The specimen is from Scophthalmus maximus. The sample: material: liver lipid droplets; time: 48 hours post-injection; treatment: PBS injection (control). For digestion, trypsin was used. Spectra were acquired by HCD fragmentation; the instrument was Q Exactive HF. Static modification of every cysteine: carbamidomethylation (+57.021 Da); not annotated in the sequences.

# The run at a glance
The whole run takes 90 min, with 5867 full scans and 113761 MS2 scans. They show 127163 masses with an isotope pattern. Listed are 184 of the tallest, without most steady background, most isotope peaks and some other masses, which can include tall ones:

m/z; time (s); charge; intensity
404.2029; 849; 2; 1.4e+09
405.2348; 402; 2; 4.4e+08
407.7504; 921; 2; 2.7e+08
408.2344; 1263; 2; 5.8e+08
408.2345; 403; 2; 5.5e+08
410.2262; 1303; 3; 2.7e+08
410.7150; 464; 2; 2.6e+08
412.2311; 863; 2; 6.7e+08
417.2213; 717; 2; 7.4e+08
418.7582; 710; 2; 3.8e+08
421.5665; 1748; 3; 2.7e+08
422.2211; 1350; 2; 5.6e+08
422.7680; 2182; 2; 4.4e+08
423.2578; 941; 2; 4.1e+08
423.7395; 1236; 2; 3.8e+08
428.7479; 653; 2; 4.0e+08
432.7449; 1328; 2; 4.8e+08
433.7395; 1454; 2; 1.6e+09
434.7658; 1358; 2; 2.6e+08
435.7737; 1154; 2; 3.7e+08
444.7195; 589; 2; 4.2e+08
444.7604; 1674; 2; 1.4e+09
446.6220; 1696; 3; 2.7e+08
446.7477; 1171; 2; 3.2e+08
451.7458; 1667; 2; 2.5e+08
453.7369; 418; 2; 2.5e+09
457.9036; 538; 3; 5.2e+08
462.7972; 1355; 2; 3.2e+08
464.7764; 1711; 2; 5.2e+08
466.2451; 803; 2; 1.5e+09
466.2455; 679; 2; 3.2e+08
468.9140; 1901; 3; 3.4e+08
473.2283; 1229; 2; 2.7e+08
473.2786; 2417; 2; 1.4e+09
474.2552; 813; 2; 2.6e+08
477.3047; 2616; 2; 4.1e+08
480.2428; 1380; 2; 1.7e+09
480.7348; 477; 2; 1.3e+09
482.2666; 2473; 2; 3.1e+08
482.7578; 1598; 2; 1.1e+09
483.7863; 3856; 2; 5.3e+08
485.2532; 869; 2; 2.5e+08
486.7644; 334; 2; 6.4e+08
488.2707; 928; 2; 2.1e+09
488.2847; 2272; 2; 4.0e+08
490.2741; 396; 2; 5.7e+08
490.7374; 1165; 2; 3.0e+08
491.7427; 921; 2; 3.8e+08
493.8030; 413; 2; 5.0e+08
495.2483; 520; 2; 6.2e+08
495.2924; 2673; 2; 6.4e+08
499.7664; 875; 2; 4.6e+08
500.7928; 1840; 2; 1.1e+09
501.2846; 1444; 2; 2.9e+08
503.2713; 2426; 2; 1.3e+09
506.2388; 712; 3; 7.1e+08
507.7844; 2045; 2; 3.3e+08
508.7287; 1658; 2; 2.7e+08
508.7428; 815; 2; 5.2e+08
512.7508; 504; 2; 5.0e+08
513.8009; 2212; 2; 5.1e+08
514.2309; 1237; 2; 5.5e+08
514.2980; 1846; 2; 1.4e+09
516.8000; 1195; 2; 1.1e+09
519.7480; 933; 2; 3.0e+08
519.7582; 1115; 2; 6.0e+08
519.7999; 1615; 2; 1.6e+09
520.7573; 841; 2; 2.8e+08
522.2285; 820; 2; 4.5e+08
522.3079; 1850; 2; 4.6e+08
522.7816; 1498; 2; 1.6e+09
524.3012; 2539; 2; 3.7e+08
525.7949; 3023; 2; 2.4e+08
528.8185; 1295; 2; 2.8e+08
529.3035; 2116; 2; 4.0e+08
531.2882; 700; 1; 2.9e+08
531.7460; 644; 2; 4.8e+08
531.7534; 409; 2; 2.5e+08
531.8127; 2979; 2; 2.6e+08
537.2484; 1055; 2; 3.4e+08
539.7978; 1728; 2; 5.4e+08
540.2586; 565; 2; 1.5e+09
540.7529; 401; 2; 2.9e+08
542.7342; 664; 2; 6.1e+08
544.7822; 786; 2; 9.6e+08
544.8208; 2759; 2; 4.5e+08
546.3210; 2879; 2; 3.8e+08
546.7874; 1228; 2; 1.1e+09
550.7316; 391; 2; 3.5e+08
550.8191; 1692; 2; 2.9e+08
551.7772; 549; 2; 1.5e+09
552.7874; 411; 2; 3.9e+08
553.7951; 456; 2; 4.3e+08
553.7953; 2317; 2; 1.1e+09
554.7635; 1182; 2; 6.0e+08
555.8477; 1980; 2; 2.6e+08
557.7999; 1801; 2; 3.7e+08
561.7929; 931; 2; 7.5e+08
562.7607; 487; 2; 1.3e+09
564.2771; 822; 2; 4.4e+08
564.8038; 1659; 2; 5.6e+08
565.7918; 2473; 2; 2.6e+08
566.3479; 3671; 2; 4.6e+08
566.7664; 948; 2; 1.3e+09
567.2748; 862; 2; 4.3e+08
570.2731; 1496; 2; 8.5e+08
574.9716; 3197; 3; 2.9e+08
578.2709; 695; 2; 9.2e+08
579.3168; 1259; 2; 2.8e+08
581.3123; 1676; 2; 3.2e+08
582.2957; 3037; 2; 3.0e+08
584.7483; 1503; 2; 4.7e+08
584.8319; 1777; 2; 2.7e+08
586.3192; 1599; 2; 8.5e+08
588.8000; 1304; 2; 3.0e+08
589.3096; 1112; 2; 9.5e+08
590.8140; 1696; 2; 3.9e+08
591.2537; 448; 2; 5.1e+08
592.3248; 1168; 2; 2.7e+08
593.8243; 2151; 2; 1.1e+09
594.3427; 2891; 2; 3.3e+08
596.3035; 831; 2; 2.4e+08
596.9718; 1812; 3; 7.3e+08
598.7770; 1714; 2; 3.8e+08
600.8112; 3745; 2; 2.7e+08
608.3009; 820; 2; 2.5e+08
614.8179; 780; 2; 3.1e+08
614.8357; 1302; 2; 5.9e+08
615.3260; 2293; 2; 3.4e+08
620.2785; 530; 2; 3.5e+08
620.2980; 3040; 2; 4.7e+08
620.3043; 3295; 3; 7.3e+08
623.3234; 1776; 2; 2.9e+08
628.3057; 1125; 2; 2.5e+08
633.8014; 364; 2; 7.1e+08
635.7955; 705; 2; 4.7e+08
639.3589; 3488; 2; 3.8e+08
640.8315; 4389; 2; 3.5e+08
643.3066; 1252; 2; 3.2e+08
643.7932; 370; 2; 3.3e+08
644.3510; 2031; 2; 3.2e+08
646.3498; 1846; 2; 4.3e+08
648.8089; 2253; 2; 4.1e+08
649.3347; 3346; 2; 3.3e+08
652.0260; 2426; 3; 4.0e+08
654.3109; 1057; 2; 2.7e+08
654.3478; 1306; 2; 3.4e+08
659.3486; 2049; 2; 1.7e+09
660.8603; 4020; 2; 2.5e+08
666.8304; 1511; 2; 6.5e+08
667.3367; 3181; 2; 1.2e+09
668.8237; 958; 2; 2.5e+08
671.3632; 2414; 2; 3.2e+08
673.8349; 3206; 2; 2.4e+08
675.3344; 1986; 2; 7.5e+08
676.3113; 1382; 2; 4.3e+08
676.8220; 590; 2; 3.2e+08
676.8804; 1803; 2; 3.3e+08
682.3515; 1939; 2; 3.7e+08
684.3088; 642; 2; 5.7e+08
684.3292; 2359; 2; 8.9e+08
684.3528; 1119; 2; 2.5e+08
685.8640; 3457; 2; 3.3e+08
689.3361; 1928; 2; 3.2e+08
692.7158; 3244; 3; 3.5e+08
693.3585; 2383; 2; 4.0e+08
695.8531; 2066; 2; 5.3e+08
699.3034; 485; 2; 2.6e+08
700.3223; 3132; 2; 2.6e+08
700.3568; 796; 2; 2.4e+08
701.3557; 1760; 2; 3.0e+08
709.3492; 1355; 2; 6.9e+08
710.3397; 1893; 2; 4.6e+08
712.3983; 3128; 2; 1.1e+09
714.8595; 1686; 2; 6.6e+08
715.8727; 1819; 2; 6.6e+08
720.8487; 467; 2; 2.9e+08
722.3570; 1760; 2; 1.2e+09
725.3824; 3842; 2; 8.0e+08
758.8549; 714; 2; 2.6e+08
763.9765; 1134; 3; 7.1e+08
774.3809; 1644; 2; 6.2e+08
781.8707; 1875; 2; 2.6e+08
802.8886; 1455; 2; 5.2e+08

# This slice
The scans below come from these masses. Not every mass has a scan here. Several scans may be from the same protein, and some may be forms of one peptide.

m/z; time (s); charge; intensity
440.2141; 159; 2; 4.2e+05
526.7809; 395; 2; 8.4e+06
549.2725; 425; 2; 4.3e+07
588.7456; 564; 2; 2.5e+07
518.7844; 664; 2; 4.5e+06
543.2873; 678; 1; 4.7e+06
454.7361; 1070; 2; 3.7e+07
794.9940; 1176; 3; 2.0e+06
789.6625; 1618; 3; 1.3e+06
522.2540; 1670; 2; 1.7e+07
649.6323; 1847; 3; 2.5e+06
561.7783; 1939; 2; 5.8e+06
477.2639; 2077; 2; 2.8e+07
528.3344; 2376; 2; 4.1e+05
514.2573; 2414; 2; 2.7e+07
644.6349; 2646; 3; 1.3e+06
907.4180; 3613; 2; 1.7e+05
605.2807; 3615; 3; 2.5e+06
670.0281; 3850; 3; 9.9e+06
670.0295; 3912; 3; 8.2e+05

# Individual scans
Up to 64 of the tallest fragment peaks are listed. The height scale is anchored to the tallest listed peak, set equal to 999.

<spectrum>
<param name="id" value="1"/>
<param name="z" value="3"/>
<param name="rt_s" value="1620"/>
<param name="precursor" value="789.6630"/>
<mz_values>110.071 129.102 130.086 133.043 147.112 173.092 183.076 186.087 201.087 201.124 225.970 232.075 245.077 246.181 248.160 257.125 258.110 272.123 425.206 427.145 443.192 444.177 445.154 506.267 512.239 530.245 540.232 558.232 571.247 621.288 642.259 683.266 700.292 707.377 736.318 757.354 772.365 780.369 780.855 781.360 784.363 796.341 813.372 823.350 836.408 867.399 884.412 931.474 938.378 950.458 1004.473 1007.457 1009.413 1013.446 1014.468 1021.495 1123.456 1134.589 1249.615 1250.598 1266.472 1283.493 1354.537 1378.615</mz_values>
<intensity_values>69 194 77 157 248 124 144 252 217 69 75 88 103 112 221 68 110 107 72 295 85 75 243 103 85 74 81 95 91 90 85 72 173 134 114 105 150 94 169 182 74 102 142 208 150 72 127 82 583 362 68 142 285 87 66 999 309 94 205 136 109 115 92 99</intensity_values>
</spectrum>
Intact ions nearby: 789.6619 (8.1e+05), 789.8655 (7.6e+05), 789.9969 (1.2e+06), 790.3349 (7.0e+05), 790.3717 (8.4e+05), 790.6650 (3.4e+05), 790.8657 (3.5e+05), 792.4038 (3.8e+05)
Annotation: 147.112 -> y1 | 246.181 -> y2 | 506.267 -> y4 | 621.288 -> y5 | 736.318 -> y6 | 823.350 -> y7 | 938.378 -> y8 | 1009.413 -> y9 | 1123.456 -> y10 | 1283.493 -> y11 | 642.259 -> y11^2 | 1354.537 -> y12 | 186.087 -> b2 | 257.125 -> b3 | 443.192 -> b5 | 571.247 -> b6 | 700.292 -> b7 | 813.372 -> b8 | 884.412 -> b9 | 1013.446 -> b10 | 129.102 -> y1-18 | 130.086 -> y1-17 | 1266.472 -> y11-17 | 683.266 -> b7-17 | 796.341 -> b8-17 | 867.399 -> b9-17 | 258.110 -> int. ADA | 272.123 -> int. AEA | 133.043 -> imm. C(cam)
Top candidate: ANADAQELAEACNADSDDMEVK (99%)

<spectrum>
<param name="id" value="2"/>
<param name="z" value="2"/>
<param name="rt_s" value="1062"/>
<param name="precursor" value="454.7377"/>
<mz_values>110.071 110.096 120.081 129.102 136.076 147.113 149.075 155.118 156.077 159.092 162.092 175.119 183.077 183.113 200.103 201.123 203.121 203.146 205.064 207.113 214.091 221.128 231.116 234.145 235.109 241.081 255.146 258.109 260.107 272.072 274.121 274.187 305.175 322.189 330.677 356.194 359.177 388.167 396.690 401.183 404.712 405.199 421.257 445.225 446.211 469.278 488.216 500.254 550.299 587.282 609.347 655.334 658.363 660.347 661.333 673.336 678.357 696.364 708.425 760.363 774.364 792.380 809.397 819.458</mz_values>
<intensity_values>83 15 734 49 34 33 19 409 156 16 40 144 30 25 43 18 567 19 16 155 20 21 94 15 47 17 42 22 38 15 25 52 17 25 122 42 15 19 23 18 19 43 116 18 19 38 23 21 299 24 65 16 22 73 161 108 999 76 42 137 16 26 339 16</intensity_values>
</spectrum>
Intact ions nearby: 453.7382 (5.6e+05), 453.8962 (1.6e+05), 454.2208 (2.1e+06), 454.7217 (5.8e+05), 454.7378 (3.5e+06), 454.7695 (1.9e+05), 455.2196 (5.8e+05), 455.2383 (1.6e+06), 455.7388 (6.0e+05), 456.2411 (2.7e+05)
Annotation: 175.119 -> y1 | 274.187 -> y2 | 421.257 -> y3 | 550.299 -> y4 | 678.357 -> y5 | 809.397 -> y6 | 405.199 -> y6^2 | 231.116 -> b2 | 359.177 -> b3 | 488.216 -> b4 | 660.347 -> y5-18 | 661.333 -> y5-17 | 330.677 -> y5-18^2 | 396.690 -> y6-17^2 | 203.121 -> a2 | 258.109 -> int. QE | 260.107 -> int. MQ | 120.081 -> imm. F
Top candidate: VMQEFVR (99%)

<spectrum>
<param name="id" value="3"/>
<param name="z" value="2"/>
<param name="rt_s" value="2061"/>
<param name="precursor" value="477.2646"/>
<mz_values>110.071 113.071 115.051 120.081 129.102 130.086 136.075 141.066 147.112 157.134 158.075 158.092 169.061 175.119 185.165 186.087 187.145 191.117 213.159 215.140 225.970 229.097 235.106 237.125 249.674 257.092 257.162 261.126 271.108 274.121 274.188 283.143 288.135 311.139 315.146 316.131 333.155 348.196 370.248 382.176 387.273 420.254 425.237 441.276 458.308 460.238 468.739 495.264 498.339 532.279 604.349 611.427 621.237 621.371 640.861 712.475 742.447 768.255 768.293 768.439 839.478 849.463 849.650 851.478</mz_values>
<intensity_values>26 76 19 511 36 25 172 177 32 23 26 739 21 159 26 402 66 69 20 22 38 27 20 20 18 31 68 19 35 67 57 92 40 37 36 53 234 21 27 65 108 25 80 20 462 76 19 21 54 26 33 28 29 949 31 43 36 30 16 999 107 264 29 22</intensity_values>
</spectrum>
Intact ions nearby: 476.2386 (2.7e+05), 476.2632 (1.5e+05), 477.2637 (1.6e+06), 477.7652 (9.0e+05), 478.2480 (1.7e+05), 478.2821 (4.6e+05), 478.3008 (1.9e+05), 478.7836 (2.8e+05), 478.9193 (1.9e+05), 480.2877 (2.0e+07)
Annotation: 175.119 -> y1 | 274.188 -> y2 | 387.273 -> y3 | 458.308 -> y4 | 621.371 -> y5 | 768.439 -> y6 | 839.478 -> y7 | 186.087 -> b2 | 333.155 -> b3 | 257.162 -> y2-17 | 370.248 -> y3-17 | 604.349 -> y5-17 | 169.061 -> b2-17 | 315.146 -> b3-18 | 316.131 -> b3-17 | 158.092 -> a2 | 185.165 -> int. IV-28 | 213.159 -> int. IV | 235.106 -> int. YA | 283.143 -> int. FY-28 | 311.139 -> int. FY | 382.176 -> int. AFY | 495.264 -> int. FYAI | 120.081 -> imm. F | 136.075 -> imm. Y
Top candidate: NAFYAIVR (99%)

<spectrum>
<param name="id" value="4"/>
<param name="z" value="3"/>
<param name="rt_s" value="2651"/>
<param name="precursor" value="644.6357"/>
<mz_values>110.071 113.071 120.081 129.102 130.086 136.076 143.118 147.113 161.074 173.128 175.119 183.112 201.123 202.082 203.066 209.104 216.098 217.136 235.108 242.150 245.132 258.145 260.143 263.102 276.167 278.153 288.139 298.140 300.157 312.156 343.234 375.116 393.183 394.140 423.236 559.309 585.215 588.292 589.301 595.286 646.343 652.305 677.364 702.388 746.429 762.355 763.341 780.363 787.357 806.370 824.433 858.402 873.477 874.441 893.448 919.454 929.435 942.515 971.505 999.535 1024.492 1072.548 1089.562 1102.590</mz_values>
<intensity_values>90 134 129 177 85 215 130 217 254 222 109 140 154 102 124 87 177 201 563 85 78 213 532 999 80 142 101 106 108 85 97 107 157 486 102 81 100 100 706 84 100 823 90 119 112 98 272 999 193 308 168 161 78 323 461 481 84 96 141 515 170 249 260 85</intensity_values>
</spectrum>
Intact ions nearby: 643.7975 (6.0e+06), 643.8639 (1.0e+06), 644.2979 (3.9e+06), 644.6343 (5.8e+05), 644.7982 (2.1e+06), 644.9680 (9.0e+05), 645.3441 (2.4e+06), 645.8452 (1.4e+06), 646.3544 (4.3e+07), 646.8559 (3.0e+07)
Annotation: 147.113 -> y1 | 787.357 -> y6 | 858.402 -> y7 | 929.435 -> y8 | 202.082 -> b2 | 129.102 -> y1-18 | 130.086 -> y1-17 | 136.076 -> imm. Y
Top candidate: SNEEILAMNAAYQDAYK with an M+1 precursor (70%)

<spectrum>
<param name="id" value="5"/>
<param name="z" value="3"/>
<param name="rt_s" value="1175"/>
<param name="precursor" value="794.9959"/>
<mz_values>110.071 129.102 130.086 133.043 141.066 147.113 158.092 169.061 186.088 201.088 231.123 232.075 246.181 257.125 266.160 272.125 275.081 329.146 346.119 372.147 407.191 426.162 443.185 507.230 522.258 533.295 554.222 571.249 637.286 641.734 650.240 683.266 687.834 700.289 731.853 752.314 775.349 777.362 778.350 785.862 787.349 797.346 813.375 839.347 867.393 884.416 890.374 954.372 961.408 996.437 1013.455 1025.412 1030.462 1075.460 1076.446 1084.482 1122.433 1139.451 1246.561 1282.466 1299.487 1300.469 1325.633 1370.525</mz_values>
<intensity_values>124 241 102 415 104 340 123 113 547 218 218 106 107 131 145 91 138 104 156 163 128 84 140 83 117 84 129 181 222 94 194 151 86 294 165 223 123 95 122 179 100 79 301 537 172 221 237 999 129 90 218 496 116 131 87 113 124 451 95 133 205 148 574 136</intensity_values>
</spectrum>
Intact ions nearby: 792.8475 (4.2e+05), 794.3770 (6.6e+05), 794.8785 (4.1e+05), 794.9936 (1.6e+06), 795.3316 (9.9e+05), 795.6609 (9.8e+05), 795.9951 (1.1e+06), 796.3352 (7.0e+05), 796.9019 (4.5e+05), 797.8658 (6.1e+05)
Compared with scan 1, the neutral mass is about 16.00 Da heavier. Shared peaks include that scan's b5, b6, b7, b8, b9, b10, y1 and y2. Moved by the same mass: scan 1's y4 to 522.258, y5 to 637.286, y6 to 752.314, y7 to 839.347, y8 to 954.372.
Annotation: 147.113 -> y1 | 246.181 -> y2 | 522.258 -> y4 | 637.286 -> y5 | 752.314 -> y6 | 839.347 -> y7 | 954.372 -> y8 | 1025.412 -> y9 | 1139.451 -> y10 | 1299.487 -> y11 | 650.240 -> y11^2 | 1370.525 -> y12 | 186.088 -> b2 | 257.125 -> b3 | 372.147 -> b4 | 443.185 -> b5 | 571.249 -> b6 | 700.289 -> b7 | 813.375 -> b8 | 884.416 -> b9 | 1013.455 -> b10 | 1084.482 -> b11 | 129.102 -> y1-18 | 130.086 -> y1-17 | 775.349 -> y7-64 | 890.374 -> y8-64 | 961.408 -> y9-64 | 1075.460 -> y10-64 | 1122.433 -> y10-17 | 1282.466 -> y11-17 | 641.734 -> y11-17^2 | 169.061 -> b2-17 | 426.162 -> b5-17 | 554.222 -> b6-17 | 683.266 -> b7-17 | 867.393 -> b9-17 | 996.437 -> b10-17 | 158.092 -> a2 | 201.088 -> int. AE | 232.075 -> int. AC | 272.125 -> int. AEA | 275.081 -> int. CN | 329.146 -> int. AQE | 346.119 -> int. ACN | 133.043 -> imm. C(cam)
Top candidate: ANADAQELAEACNADSDDM[Oxidation]EVK (99%)

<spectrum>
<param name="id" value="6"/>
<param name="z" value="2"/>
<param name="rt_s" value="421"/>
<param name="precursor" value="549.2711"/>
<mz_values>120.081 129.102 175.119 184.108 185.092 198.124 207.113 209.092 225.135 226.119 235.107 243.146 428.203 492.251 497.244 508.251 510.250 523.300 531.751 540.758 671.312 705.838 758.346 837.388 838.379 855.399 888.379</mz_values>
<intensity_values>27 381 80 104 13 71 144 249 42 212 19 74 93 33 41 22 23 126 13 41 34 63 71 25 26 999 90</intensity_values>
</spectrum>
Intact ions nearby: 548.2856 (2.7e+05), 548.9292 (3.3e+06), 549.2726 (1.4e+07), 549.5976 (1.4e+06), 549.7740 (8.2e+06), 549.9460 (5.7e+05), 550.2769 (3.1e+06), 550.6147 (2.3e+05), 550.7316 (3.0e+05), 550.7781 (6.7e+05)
Annotation: 175.119 -> y1 | 508.251 -> y4 | 671.312 -> y5 | 758.346 -> y6 | 855.399 -> y7 | 428.203 -> y7^2 | 492.251 -> y8^2 | 243.146 -> b2 | 837.388 -> y7-18 | 838.379 -> y7-17 | 225.135 -> b2-18 | 226.119 -> b2-17 | 540.758 -> precursor-17^2 | 185.092 -> int. PS | 120.081 -> imm. F
Top candidate: NKPSYFADR (99%)

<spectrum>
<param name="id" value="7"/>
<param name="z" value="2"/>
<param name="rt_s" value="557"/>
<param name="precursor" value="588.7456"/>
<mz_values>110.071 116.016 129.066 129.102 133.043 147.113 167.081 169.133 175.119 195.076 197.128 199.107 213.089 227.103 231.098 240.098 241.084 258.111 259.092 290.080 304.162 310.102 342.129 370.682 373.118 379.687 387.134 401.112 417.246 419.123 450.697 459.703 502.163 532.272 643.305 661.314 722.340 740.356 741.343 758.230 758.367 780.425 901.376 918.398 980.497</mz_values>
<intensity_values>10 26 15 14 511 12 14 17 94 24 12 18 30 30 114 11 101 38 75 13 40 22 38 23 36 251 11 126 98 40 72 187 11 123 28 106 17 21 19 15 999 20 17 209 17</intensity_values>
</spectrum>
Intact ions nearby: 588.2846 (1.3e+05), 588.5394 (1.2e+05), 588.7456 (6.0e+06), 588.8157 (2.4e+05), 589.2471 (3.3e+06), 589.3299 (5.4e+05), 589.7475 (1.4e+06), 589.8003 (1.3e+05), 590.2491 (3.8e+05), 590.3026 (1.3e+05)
Annotation: 175.119 -> y1 | 304.162 -> y2 | 417.246 -> y3 | 532.272 -> y4 | 661.314 -> y5 | 758.367 -> y6 | 379.687 -> y6^2 | 918.398 -> y7 | 459.703 -> y7^2 | 259.092 -> b2 | 419.123 -> b3 | 643.305 -> y5-18 | 740.356 -> y6-18 | 741.343 -> y6-17 | 370.682 -> y6-18^2 | 901.376 -> y7-17 | 450.697 -> y7-18^2 | 241.084 -> b2-18 | 401.112 -> b3-18 | 231.098 -> a2 | 199.107 -> int. PE-28 | 227.103 -> int. PE | 290.080 -> int. EC | 342.129 -> int. PED | 387.134 -> int. ECP | 502.163 -> int. CPED | 133.043 -> imm. C(cam)
Top candidate: EECPEDLER (99%)

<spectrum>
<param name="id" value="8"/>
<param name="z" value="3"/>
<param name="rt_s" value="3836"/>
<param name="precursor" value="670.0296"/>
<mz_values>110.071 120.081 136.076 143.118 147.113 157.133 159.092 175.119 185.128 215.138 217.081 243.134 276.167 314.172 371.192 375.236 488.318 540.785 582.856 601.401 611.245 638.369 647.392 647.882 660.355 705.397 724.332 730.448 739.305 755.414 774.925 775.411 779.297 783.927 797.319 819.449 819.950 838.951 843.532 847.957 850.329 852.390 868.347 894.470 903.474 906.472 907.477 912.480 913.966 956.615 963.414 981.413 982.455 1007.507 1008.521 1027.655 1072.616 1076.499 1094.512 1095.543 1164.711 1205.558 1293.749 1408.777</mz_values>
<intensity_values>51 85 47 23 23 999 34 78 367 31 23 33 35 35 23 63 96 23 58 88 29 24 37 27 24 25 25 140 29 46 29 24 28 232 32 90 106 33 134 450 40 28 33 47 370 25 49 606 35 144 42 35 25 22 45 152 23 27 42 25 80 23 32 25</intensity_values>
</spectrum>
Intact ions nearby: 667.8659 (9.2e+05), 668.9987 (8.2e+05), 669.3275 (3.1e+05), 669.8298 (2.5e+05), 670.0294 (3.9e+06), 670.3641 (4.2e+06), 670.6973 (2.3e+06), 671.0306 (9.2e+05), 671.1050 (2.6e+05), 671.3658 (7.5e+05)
Annotation: 175.119 -> y1 | 276.167 -> y2 | 375.236 -> y3 | 488.318 -> y4 | 601.401 -> y5 | 730.448 -> y6 | 843.532 -> y7 | 956.615 -> y8 | 1027.655 -> y9 | 1164.711 -> y10 | 582.856 -> y10^2 | 1293.749 -> y11 | 1408.777 -> y12 | 755.414 -> y13^2 | 783.927 -> y14^2 | 819.449 -> y15^2 | 847.957 -> y16^2 | 912.480 -> y17^2 | 185.128 -> b2 | 314.172 -> b3 | 371.192 -> b4 | 981.413 -> b10 | 638.369 -> y11-18^2 | 774.925 -> y14-18^2 | 775.411 -> y14-17^2 | 838.951 -> y16-18^2 | 903.474 -> y17-18^2 | 963.414 -> b10-18 | 157.133 -> a2 | 215.138 -> int. IE-28 | 217.081 -> int. TD | 243.134 -> int. IE | 110.071 -> imm. H | 819.950 -> y15^2+i
Top candidate: AIEGAGTDEHALIEILVTR (99%)

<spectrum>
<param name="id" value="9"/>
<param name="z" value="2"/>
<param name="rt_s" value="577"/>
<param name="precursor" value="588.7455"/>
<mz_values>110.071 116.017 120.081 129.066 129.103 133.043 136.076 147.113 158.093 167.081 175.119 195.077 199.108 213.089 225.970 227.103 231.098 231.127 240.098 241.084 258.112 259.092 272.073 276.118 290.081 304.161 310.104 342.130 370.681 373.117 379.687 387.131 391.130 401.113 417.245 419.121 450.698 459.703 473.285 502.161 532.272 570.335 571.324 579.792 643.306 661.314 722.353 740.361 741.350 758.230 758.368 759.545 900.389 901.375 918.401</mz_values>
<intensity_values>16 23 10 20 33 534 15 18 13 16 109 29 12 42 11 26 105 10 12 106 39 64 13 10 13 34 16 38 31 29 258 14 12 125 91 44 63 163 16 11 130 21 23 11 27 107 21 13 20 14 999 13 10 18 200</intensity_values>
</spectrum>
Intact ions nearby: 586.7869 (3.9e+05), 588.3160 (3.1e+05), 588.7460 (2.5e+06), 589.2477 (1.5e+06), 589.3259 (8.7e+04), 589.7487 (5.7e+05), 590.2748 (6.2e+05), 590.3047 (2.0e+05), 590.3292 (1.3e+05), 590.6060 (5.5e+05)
Same precursor as scan 7 and at about the same time. The peaks in common include that scan's y2, y3, y4, y5, y6, y6^2, y7 and y7^2.
Annotation: 175.119 -> y1 | 304.161 -> y2 | 417.245 -> y3 | 532.272 -> y4 | 661.314 -> y5 | 758.368 -> y6 | 379.687 -> y6^2 | 918.401 -> y7 | 459.703 -> y7^2 | 259.092 -> b2 | 419.121 -> b3 | 158.093 -> y1-17 | 643.306 -> y5-18 | 740.361 -> y6-18 | 370.681 -> y6-18^2 | 900.389 -> y7-18 | 901.375 -> y7-17 | 450.698 -> y7-18^2 | 241.084 -> b2-18 | 401.113 -> b3-18 | 231.098 -> a2 | 391.130 -> a3 | 199.108 -> int. PE-28 | 227.103 -> int. PE | 290.081 -> int. EC | 342.130 -> int. PED | 387.131 -> int. ECP | 502.161 -> int. CPED | 133.043 -> imm. C(cam)
Top candidate: EECPEDLER (99%)

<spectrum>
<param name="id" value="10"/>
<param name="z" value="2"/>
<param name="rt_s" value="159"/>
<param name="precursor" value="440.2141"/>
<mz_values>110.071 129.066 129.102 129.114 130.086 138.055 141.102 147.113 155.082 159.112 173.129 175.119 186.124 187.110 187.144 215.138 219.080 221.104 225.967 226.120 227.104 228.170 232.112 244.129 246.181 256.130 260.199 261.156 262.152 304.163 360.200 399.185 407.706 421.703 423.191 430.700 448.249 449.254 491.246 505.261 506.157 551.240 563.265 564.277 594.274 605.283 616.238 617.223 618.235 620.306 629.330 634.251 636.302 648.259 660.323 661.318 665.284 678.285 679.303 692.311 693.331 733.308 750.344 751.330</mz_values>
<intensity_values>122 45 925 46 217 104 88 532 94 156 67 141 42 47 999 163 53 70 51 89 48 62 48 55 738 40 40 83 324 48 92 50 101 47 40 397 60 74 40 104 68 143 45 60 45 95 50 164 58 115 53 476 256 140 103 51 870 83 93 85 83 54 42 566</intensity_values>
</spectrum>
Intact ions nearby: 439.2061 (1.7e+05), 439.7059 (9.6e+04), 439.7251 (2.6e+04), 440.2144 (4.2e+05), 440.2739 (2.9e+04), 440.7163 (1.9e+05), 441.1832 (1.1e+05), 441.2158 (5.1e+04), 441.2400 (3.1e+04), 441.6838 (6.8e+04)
Annotation: 147.113 -> y1 | 246.181 -> y2 | 505.261 -> y5 | 636.302 -> y6 | 751.330 -> y7 | 244.129 -> b2 | 634.251 -> b6 | 129.102 -> y1-18 | 130.086 -> y1-17 | 228.170 -> y2-18 | 226.120 -> b2-18 | 227.104 -> b2-17 | 616.238 -> b6-18 | 617.223 -> b6-17
Top candidate: KDMSGDVK (95%)

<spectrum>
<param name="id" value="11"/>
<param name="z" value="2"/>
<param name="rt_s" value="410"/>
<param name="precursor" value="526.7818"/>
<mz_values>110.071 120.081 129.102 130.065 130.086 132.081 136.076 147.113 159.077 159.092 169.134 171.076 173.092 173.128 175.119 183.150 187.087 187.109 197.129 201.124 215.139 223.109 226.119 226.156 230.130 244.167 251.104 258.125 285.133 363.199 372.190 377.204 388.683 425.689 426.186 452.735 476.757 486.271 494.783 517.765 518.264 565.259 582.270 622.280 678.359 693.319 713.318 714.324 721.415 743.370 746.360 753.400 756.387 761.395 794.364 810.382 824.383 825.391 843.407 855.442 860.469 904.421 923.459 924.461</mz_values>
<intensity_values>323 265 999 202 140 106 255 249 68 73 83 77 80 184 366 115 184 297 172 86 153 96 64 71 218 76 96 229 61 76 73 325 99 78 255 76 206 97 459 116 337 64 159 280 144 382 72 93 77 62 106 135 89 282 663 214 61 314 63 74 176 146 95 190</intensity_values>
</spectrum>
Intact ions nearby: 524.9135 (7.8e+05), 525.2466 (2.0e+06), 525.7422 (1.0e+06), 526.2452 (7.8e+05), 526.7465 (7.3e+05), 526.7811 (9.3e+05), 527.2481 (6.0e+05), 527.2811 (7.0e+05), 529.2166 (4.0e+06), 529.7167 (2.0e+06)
Annotation: 175.119 -> y1 | 678.359 -> y5 | 825.391 -> y6 | 924.461 -> y7 | 761.395 -> y6-64 | 494.783 -> precursor-64^2 | 518.264 -> precursor-17^2 | 120.081 -> imm. F
Top candidate: KVM[Oxidation]QEFVR (90%)

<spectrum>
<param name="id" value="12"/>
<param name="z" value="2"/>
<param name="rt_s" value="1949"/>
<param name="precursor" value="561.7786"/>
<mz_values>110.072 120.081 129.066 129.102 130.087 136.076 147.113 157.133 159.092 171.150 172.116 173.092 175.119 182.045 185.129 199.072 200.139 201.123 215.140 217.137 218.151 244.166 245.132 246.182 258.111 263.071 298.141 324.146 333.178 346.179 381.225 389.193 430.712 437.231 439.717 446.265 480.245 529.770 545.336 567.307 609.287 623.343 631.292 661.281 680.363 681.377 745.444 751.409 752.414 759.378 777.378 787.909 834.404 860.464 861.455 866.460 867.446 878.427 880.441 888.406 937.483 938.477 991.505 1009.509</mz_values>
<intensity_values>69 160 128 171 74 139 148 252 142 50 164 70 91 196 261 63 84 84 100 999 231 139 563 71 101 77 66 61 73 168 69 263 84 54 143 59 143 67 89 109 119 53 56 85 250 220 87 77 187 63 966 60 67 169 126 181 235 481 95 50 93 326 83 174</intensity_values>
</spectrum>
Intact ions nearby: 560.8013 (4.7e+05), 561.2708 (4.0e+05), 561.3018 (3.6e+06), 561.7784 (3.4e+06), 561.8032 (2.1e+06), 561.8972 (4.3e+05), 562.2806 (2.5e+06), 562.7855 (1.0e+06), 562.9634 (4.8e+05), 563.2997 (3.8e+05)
Annotation: 147.113 -> y1 | 218.151 -> y2 | 333.178 -> y3 | 480.245 -> y4 | 609.287 -> y5 | 777.378 -> y7 | 389.193 -> y7^2 | 878.427 -> y8 | 439.717 -> y8^2 | 991.505 -> y9 | 245.132 -> b2 | 346.179 -> b3 | 129.102 -> y1-18 | 130.087 -> y1-17 | 200.139 -> y2-18 | 201.123 -> y2-17 | 430.712 -> y8-18^2 | 217.137 -> a2 | 215.140 -> int. LT | 298.141 -> int. PAE | 120.081 -> imm. F
Top candidate: MLTPAEFDAK (99%)

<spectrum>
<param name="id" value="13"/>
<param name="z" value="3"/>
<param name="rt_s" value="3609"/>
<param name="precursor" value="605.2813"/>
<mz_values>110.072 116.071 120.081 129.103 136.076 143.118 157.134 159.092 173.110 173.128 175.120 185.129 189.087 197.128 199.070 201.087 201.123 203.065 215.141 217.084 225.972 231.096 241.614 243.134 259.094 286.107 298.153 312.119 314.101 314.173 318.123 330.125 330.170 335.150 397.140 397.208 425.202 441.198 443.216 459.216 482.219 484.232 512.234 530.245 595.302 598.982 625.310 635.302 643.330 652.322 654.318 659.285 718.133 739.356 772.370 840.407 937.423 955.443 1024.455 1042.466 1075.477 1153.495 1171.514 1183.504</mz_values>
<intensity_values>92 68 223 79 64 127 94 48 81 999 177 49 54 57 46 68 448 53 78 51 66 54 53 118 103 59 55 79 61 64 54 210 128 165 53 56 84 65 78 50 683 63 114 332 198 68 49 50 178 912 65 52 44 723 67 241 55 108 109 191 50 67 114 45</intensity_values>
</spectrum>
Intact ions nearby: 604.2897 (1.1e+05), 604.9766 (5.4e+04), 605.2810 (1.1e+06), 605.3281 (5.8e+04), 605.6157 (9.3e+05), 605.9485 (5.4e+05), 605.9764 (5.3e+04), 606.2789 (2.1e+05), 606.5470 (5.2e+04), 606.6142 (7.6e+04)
Annotation: 175.120 -> y1 | 335.150 -> y2 | 482.219 -> y3 | 241.614 -> y3^2 | 595.302 -> y4 | 298.153 -> y4^2 | 652.322 -> y5 | 739.356 -> y6 | 840.407 -> y7 | 955.443 -> y8 | 1042.466 -> y9 | 1171.514 -> y10 | 201.123 -> b2 | 330.170 -> b3 | 459.216 -> b4 | 530.245 -> b5 | 643.330 -> b6 | 772.370 -> b7 | 1075.477 -> b10 | 318.123 -> y2-17 | 635.302 -> y5-17 | 937.423 -> y8-18 | 1024.455 -> y9-18 | 1153.495 -> y10-18 | 441.198 -> b4-18 | 512.234 -> b5-18 | 625.310 -> b6-18 | 173.128 -> a2 | 157.134 -> int. AI-28 | 185.129 -> int. AI | 189.087 -> int. TS | 199.070 -> int. ES-18 | 201.087 -> int. EA | 203.065 -> int. SD | 215.141 -> int. LE-28 | 217.084 -> int. ES | 231.096 -> int. EE-28 | 243.134 -> int. LE | 259.094 -> int. EE | 314.173 -> int. EAI | 443.216 -> int. LEEA | 120.081 -> imm. F
Top candidate: SLEEAIESDTSGLFCR (99%)

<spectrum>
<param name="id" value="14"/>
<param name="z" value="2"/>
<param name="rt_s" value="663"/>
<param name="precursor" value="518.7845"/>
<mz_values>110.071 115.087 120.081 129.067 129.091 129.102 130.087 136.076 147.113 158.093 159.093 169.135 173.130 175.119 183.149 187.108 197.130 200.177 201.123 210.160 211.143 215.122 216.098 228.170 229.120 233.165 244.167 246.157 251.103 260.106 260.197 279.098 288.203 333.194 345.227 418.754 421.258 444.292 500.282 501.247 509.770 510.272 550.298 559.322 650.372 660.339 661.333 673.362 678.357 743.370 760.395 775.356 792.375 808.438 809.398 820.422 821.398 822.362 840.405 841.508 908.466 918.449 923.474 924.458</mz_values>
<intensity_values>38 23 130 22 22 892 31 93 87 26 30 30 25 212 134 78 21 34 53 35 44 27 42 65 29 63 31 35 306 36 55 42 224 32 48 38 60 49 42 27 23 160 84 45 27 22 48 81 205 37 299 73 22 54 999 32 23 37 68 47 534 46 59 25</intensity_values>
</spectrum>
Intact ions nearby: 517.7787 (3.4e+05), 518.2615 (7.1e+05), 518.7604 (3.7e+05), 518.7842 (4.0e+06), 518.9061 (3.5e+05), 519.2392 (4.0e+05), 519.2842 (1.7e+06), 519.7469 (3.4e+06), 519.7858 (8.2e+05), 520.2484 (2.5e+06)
Compared with scan 11, this peptide measures about 15.99 Da lighter. Recurring here: that scan's y1 and y5. Moved by the same mass: that scan's y6 to 809.398, y7 to 908.466.
Annotation: 175.119 -> y1 | 421.258 -> y3 | 550.298 -> y4 | 678.357 -> y5 | 809.398 -> y6 | 908.466 -> y7 | 228.170 -> b2 | 158.093 -> y1-17 | 661.333 -> y5-17 | 792.375 -> y6-17 | 210.160 -> b2-18 | 211.143 -> b2-17 | 200.177 -> a2 | 510.272 -> precursor-17^2 | 260.106 -> int. MQ | 120.081 -> imm. F
Top candidate: KVMQEFVR (99%)
Likely co-fragmented peptide: DYSNDVVAR [z=2] - 246.157 -> y2 | 279.098 -> b2 | 345.227 -> y3 | 444.292 -> y4 | 559.322 -> y5 | 673.362 -> y6 | 760.395 -> y7

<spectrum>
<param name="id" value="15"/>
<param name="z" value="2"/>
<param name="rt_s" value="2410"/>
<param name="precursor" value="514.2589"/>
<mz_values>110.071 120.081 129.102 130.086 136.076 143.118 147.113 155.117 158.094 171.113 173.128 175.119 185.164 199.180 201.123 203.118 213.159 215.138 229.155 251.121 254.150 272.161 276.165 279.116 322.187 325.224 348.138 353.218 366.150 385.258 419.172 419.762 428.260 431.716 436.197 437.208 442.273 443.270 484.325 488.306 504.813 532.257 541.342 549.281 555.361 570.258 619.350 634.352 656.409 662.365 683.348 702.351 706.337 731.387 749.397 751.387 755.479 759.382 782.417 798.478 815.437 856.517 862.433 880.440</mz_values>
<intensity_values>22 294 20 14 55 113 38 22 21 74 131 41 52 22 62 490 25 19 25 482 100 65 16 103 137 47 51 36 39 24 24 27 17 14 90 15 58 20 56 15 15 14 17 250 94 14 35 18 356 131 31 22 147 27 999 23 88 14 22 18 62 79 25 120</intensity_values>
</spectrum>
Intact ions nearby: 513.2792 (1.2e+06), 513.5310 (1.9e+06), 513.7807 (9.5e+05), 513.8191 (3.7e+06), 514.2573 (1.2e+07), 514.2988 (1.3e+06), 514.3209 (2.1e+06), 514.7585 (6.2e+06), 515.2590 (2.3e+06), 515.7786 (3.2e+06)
Annotation: 175.119 -> y1 | 276.165 -> y2 | 436.197 -> y3 | 549.281 -> y4 | 662.365 -> y5 | 749.397 -> y6 | 880.440 -> y7 | 279.116 -> b2 | 366.150 -> b3 | 158.094 -> y1-17 | 419.172 -> y3-17 | 532.257 -> y4-17 | 731.387 -> y6-18 | 862.433 -> y7-18 | 431.716 -> y7-18^2 | 348.138 -> b3-18 | 251.121 -> a2 | 173.128 -> int. SI-28 | 201.123 -> int. SI | 120.081 -> imm. F
Top candidate: FMSILCTR (99%)

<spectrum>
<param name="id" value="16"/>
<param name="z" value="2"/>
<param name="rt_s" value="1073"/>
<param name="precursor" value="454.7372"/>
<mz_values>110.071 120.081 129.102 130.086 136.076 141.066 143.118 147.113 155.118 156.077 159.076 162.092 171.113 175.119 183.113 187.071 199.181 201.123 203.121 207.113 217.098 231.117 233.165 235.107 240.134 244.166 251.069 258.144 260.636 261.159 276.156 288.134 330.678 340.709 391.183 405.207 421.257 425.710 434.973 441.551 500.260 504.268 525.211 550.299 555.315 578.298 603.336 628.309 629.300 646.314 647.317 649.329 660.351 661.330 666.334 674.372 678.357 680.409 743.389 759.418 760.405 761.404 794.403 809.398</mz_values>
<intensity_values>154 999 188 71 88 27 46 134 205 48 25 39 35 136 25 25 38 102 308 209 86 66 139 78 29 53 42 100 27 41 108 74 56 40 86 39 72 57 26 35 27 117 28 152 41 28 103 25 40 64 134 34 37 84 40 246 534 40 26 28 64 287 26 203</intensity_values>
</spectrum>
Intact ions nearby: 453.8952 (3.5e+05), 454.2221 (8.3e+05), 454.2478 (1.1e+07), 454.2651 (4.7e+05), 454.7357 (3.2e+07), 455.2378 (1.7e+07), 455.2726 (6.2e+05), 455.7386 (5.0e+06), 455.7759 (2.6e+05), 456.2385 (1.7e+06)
Same precursor as scan 2 and at about the same time. The peaks in common include that scan's b2, y1, y3, y4, y5, y6 and y6^2.
Annotation: 175.119 -> y1 | 421.257 -> y3 | 550.299 -> y4 | 678.357 -> y5 | 809.398 -> y6 | 405.207 -> y6^2 | 231.117 -> b2 | 660.351 -> y5-18 | 661.330 -> y5-17 | 330.678 -> y5-18^2 | 203.121 -> a2 | 120.081 -> imm. F
Top candidate: VMQEFVR (98%)

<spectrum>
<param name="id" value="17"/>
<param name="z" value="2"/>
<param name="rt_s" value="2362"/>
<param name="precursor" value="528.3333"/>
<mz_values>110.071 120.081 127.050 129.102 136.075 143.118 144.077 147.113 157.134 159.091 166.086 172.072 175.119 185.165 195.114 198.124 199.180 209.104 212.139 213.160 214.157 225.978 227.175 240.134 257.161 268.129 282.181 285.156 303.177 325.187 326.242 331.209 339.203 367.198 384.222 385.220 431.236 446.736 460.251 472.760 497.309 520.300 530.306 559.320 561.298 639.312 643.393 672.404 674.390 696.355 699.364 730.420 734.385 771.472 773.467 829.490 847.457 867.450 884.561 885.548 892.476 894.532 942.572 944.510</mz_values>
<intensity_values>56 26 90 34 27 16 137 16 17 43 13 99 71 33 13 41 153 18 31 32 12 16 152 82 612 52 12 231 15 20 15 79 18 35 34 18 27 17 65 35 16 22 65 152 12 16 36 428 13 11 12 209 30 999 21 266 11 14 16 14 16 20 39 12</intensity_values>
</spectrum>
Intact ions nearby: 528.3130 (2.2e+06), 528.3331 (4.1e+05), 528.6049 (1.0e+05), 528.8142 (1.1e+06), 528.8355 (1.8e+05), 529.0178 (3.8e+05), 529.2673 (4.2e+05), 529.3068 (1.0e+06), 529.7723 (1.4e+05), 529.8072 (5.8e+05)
Annotation: 175.119 -> y1 | 303.177 -> y3 | 431.236 -> y4 | 530.306 -> y5 | 643.393 -> y6 | 730.420 -> y7 | 829.490 -> y8 | 942.572 -> y9 | 227.175 -> b2 | 326.242 -> b3 | 199.180 -> a2 | 285.156 -> int. VQG
Top candidate: ILVSLVQGAR (99%)

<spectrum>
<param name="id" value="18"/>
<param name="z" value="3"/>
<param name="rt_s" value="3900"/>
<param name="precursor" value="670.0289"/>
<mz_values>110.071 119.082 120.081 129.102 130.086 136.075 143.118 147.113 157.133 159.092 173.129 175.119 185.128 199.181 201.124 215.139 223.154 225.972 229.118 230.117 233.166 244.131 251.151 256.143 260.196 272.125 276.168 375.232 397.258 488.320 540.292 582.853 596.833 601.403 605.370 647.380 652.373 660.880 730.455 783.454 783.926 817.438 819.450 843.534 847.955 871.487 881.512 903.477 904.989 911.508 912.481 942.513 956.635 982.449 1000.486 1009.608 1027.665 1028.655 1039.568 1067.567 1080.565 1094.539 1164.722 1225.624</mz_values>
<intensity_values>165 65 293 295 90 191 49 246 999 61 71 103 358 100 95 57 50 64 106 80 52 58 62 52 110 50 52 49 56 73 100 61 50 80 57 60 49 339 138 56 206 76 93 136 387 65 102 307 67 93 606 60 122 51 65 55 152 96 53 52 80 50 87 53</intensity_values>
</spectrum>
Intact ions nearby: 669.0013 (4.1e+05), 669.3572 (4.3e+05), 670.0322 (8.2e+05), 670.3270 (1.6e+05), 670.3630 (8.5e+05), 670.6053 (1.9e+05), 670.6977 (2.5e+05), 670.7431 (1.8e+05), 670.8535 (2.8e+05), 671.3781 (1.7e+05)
The same precursor as scan 8. Recurring here: scan 8's y7, y9, y10, y10^2, y14^2, y15^2, y16^2 and y17^2.
Annotation: 175.119 -> y1 | 276.168 -> y2 | 375.232 -> y3 | 488.320 -> y4 | 601.403 -> y5 | 730.455 -> y6 | 843.534 -> y7 | 1027.665 -> y9 | 1164.722 -> y10 | 582.853 -> y10^2 | 647.380 -> y11^2 | 783.926 -> y14^2 | 819.450 -> y15^2 | 847.955 -> y16^2 | 912.481 -> y17^2 | 185.128 -> b2 | 817.438 -> b16^2 | 903.477 -> y17-18^2 | 157.133 -> a2 | 173.129 -> int. VT-28 | 201.124 -> int. VT | 110.071 -> imm. H
Top candidate: AIEGAGTDEHALIEILVTR (99%)

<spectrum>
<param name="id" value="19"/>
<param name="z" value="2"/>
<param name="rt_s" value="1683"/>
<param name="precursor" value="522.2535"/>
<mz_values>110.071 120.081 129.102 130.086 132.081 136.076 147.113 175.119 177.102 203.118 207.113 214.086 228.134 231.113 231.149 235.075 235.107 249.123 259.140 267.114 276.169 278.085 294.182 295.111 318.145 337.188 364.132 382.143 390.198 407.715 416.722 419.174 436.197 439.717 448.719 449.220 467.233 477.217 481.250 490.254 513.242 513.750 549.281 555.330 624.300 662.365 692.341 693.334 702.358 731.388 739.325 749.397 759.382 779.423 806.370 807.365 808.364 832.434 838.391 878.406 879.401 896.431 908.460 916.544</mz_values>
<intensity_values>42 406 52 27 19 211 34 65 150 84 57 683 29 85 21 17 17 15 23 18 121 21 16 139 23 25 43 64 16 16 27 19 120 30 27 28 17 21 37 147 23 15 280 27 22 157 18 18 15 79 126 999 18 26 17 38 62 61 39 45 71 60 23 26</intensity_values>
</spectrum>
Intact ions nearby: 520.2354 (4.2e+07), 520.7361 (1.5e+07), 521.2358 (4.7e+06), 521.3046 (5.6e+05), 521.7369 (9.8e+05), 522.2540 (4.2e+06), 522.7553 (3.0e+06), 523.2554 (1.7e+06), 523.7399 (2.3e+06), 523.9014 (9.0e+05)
Relative to scan 15, this peptide measures about 15.99 Da heavier. Recurring here: scan 15's y1, y2, y3, y4, y5 and y6. Shifted by that mass: scan 15's b2 to 295.111, b3 to 382.143, y7 to 896.431.
Annotation: 175.119 -> y1 | 276.169 -> y2 | 436.197 -> y3 | 549.281 -> y4 | 662.365 -> y5 | 749.397 -> y6 | 896.431 -> y7 | 448.719 -> y7^2 | 295.111 -> b2 | 382.143 -> b3 | 259.140 -> y2-17 | 419.174 -> y3-17 | 731.388 -> y6-18 | 832.434 -> y7-64 | 879.401 -> y7-17 | 416.722 -> y7-64^2 | 439.717 -> y7-18^2 | 231.113 -> b2-64 | 318.145 -> b3-64 | 364.132 -> b3-18 | 477.217 -> b4-18 | 267.114 -> a2 | 490.254 -> precursor-64^2 | 235.075 -> int. M[Oxidation]S | 120.081 -> imm. F | 449.220 -> y7^2+i
Top candidate: FM[Oxidation]SILCTR (99%)

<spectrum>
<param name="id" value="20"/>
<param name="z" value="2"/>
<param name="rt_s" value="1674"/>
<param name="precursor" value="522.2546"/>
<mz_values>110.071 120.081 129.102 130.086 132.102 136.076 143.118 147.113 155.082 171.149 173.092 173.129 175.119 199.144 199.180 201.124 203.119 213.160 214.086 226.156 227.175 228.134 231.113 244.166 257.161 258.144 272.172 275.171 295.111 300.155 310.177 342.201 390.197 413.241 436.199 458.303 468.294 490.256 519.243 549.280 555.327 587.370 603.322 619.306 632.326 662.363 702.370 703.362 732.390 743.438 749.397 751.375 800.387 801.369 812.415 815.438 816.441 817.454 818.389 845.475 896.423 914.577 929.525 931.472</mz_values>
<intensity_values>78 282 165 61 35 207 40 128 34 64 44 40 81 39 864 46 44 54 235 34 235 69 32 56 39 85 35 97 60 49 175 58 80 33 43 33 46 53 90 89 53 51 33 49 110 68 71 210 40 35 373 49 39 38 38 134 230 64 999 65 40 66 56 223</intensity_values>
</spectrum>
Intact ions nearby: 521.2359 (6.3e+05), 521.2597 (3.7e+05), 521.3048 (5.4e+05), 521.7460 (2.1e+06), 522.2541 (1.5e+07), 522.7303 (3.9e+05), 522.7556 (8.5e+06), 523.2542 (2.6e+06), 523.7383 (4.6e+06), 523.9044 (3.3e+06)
The same precursor as scan 19 and at about the same time. Shared peaks include that scan's b2, y1, y3, y4, y5, y6 and y7.
Annotation: 175.119 -> y1 | 436.199 -> y3 | 549.280 -> y4 | 662.363 -> y5 | 749.397 -> y6 | 896.423 -> y7 | 295.111 -> b2 | 231.113 -> b2-64 | 490.256 -> precursor-64^2 | 120.081 -> imm. F
Top candidate: FM[Oxidation]SILCTR (90%)
Likely co-fragmented peptide: LLDALEDQK [z=2] - 147.113 -> y1 | 227.175 -> b2 | 275.171 -> y2 | 342.201 -> b3 | 390.197 -> y3 | 413.241 -> b4 | 519.243 -> y4 | 632.326 -> y5 | 703.362 -> y6 | 818.389 -> y7 | 931.472 -> y8

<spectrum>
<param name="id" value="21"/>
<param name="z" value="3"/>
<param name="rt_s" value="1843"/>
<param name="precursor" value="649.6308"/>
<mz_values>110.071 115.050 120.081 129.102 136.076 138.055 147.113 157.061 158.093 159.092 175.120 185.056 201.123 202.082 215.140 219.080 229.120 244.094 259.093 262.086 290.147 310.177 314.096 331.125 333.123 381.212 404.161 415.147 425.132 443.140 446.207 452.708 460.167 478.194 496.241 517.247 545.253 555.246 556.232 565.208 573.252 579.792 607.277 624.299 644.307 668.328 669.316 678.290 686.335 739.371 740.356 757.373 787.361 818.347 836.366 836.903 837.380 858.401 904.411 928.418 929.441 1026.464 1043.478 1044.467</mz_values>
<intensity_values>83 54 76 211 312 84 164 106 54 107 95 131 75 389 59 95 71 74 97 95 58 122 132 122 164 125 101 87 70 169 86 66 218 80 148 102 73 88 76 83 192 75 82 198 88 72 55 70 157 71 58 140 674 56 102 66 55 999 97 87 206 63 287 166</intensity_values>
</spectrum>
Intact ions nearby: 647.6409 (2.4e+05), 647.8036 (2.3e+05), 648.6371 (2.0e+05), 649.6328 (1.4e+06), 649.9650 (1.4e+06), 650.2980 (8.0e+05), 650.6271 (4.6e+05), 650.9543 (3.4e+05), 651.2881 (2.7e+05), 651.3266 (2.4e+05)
Annotation: 147.113 -> y1 | 310.177 -> y2 | 381.212 -> y3 | 496.241 -> y4 | 624.299 -> y5 | 787.361 -> y6 | 858.401 -> y7 | 929.441 -> y8 | 1043.478 -> y9 | 202.082 -> b2 | 331.125 -> b3 | 460.167 -> b4 | 573.252 -> b5 | 686.335 -> b6 | 757.373 -> b7 | 904.411 -> b8 | 129.102 -> y1-18 | 607.277 -> y5-17 | 1026.464 -> y9-17 | 185.056 -> b2-17 | 314.096 -> b3-17 | 443.140 -> b4-17 | 555.246 -> b5-18 | 668.328 -> b6-18 | 669.316 -> b6-17 | 545.253 -> a5 | 219.080 -> int. AM[Oxidation] | 244.094 -> int. NE | 259.093 -> int. EE | 262.086 -> int. M[Oxidation]N | 333.123 -> int. AM[Oxidation]N | 404.161 -> int. AM[Oxidation]NA | 446.207 -> int. LAM[Oxidation]N | 478.194 -> int. AYQD | 136.076 -> imm. Y
Top candidate: SNEEILAM[Oxidation]NAAYQDAYK (99%)

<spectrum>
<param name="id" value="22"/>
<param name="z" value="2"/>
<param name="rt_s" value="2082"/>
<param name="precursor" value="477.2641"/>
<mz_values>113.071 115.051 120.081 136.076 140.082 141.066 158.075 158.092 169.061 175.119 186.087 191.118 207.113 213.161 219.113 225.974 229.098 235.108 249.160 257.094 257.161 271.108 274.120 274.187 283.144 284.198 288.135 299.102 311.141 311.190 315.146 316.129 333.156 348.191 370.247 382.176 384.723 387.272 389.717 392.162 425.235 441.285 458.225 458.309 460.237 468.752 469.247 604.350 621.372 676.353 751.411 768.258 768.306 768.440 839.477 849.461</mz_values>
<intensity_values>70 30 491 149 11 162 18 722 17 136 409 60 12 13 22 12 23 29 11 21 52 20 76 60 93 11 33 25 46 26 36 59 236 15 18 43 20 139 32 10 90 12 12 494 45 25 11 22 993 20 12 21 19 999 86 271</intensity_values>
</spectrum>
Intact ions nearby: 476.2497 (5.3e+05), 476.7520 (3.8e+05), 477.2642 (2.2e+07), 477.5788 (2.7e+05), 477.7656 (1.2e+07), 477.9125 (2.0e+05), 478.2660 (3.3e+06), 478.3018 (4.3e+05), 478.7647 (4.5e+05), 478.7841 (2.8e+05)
Same precursor as scan 3 and at about the same time. Recurring here: scan 3's b3, y1, y2, y3, y4, y5, y6 and y7.
Annotation: 175.119 -> y1 | 274.187 -> y2 | 387.272 -> y3 | 458.309 -> y4 | 621.372 -> y5 | 311.190 -> y5^2 | 768.440 -> y6 | 384.723 -> y6^2 | 839.477 -> y7 | 186.087 -> b2 | 333.156 -> b3 | 257.161 -> y2-17 | 370.247 -> y3-17 | 441.285 -> y4-17 | 604.350 -> y5-17 | 751.411 -> y6-17 | 169.061 -> b2-17 | 315.146 -> b3-18 | 316.129 -> b3-17 | 158.092 -> a2 | 468.752 -> precursor-17^2 | 191.118 -> int. AF-28 | 207.113 -> int. YA-28 | 213.161 -> int. IV | 219.113 -> int. AF | 235.108 -> int. YA | 283.144 -> int. FY-28 | 284.198 -> int. AIV | 311.141 -> int. FY | 348.191 -> int. YAI | 382.176 -> int. AFY | 120.081 -> imm. F | 136.076 -> imm. Y
Top candidate: NAFYAIVR (99%)

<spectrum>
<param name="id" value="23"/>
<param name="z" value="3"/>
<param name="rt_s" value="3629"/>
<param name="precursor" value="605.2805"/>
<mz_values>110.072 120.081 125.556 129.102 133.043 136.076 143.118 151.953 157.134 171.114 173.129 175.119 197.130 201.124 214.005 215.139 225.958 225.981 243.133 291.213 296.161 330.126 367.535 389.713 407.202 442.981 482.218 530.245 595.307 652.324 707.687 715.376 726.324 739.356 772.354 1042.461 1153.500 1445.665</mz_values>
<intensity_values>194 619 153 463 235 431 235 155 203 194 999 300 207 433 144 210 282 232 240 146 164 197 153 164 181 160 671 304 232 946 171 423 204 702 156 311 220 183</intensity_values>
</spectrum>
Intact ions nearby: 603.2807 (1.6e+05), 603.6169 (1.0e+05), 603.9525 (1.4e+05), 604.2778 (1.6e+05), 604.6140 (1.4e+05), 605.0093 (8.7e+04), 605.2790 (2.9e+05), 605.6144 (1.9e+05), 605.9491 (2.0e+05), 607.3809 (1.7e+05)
Same precursor as scan 13 and at about the same time. Shared peaks include scan 13's b2, b5, y1, y3, y4, y5, y6 and y9.
Annotation: 175.119 -> y1 | 482.218 -> y3 | 595.307 -> y4 | 652.324 -> y5 | 739.356 -> y6 | 1042.461 -> y9 | 201.124 -> b2 | 530.245 -> b5 | 1153.500 -> y10-18 | 173.129 -> a2 | 143.118 -> int. GL-28 | 171.114 -> int. GL | 215.139 -> int. LE-28 | 243.133 -> int. LE | 120.081 -> imm. F | 133.043 -> imm. C(cam)
Top candidate: SLEEAIESDTSGLFCR (99%)

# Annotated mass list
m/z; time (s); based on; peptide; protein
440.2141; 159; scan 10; KDMSGDVK; Annexin (A0A2U9C6W4)
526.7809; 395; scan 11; KVM[Oxidation]QEFVR; Annexin (A0A2U9C6W4)
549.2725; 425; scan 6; NKPSYFADR; Annexin (A0A2U9C6W4)
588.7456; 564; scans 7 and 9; EECPEDLER; Annexin (A0A2U9C6W4)
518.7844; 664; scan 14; KVMQEFVR; Annexin (A0A2U9C6W4)
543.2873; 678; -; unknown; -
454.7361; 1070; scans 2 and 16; VMQEFVR; Annexin (A0A2U9C6W4)
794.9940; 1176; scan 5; ANADAQELAEACNADSDDM[Oxidation]EVK; Annexin (A0A2U9C6W4)
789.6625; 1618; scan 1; ANADAQELAEACNADSDDMEVK; Annexin (A0A2U9C6W4)
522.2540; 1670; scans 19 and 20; FM[Oxidation]SILCTR; Annexin (A0A2U9C6W4)
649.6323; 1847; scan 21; SNEEILAM[Oxidation]NAAYQDAYK; Annexin (A0A2U9C6W4)
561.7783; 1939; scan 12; MLTPAEFDAK; Annexin (A0A2U9C6W4)
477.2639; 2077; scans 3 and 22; NAFYAIVR; Annexin (A0A2U9C6W4)
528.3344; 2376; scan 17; ILVSLVQGAR; Annexin (A0A2U9C6W4)
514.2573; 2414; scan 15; FMSILCTR; Annexin (A0A2U9C6W4)
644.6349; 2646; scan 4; SNEEILAMNAAYQDAYK with an M+1 precursor (uncertain); Annexin (A0A2U9C6W4), if the peptide is right
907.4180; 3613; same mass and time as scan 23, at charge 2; SLEEAIESDTSGLFCR; Annexin (A0A2U9C6W4)
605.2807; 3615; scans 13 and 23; SLEEAIESDTSGLFCR; Annexin (A0A2U9C6W4)
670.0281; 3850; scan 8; AIEGAGTDEHALIEILVTR; Annexin (A0A2U9C6W4)
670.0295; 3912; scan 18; AIEGAGTDEHALIEILVTR; Annexin (A0A2U9C6W4)

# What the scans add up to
- Scans 1, 2, 3, 5, 6, 7, 8, 9, 10, 11, 12, 13, 14, 15, 16, 17, 18, 19, 20, 21, 22 and 23: 13 peptides of Annexin (SMAX5B_019011, A0A2U9C6W4). These scans cover residues 426-435, 440-475, 477-541, 548-555, 567-582 and 586-594 of its 660 residues. Scan 4 may belong here too.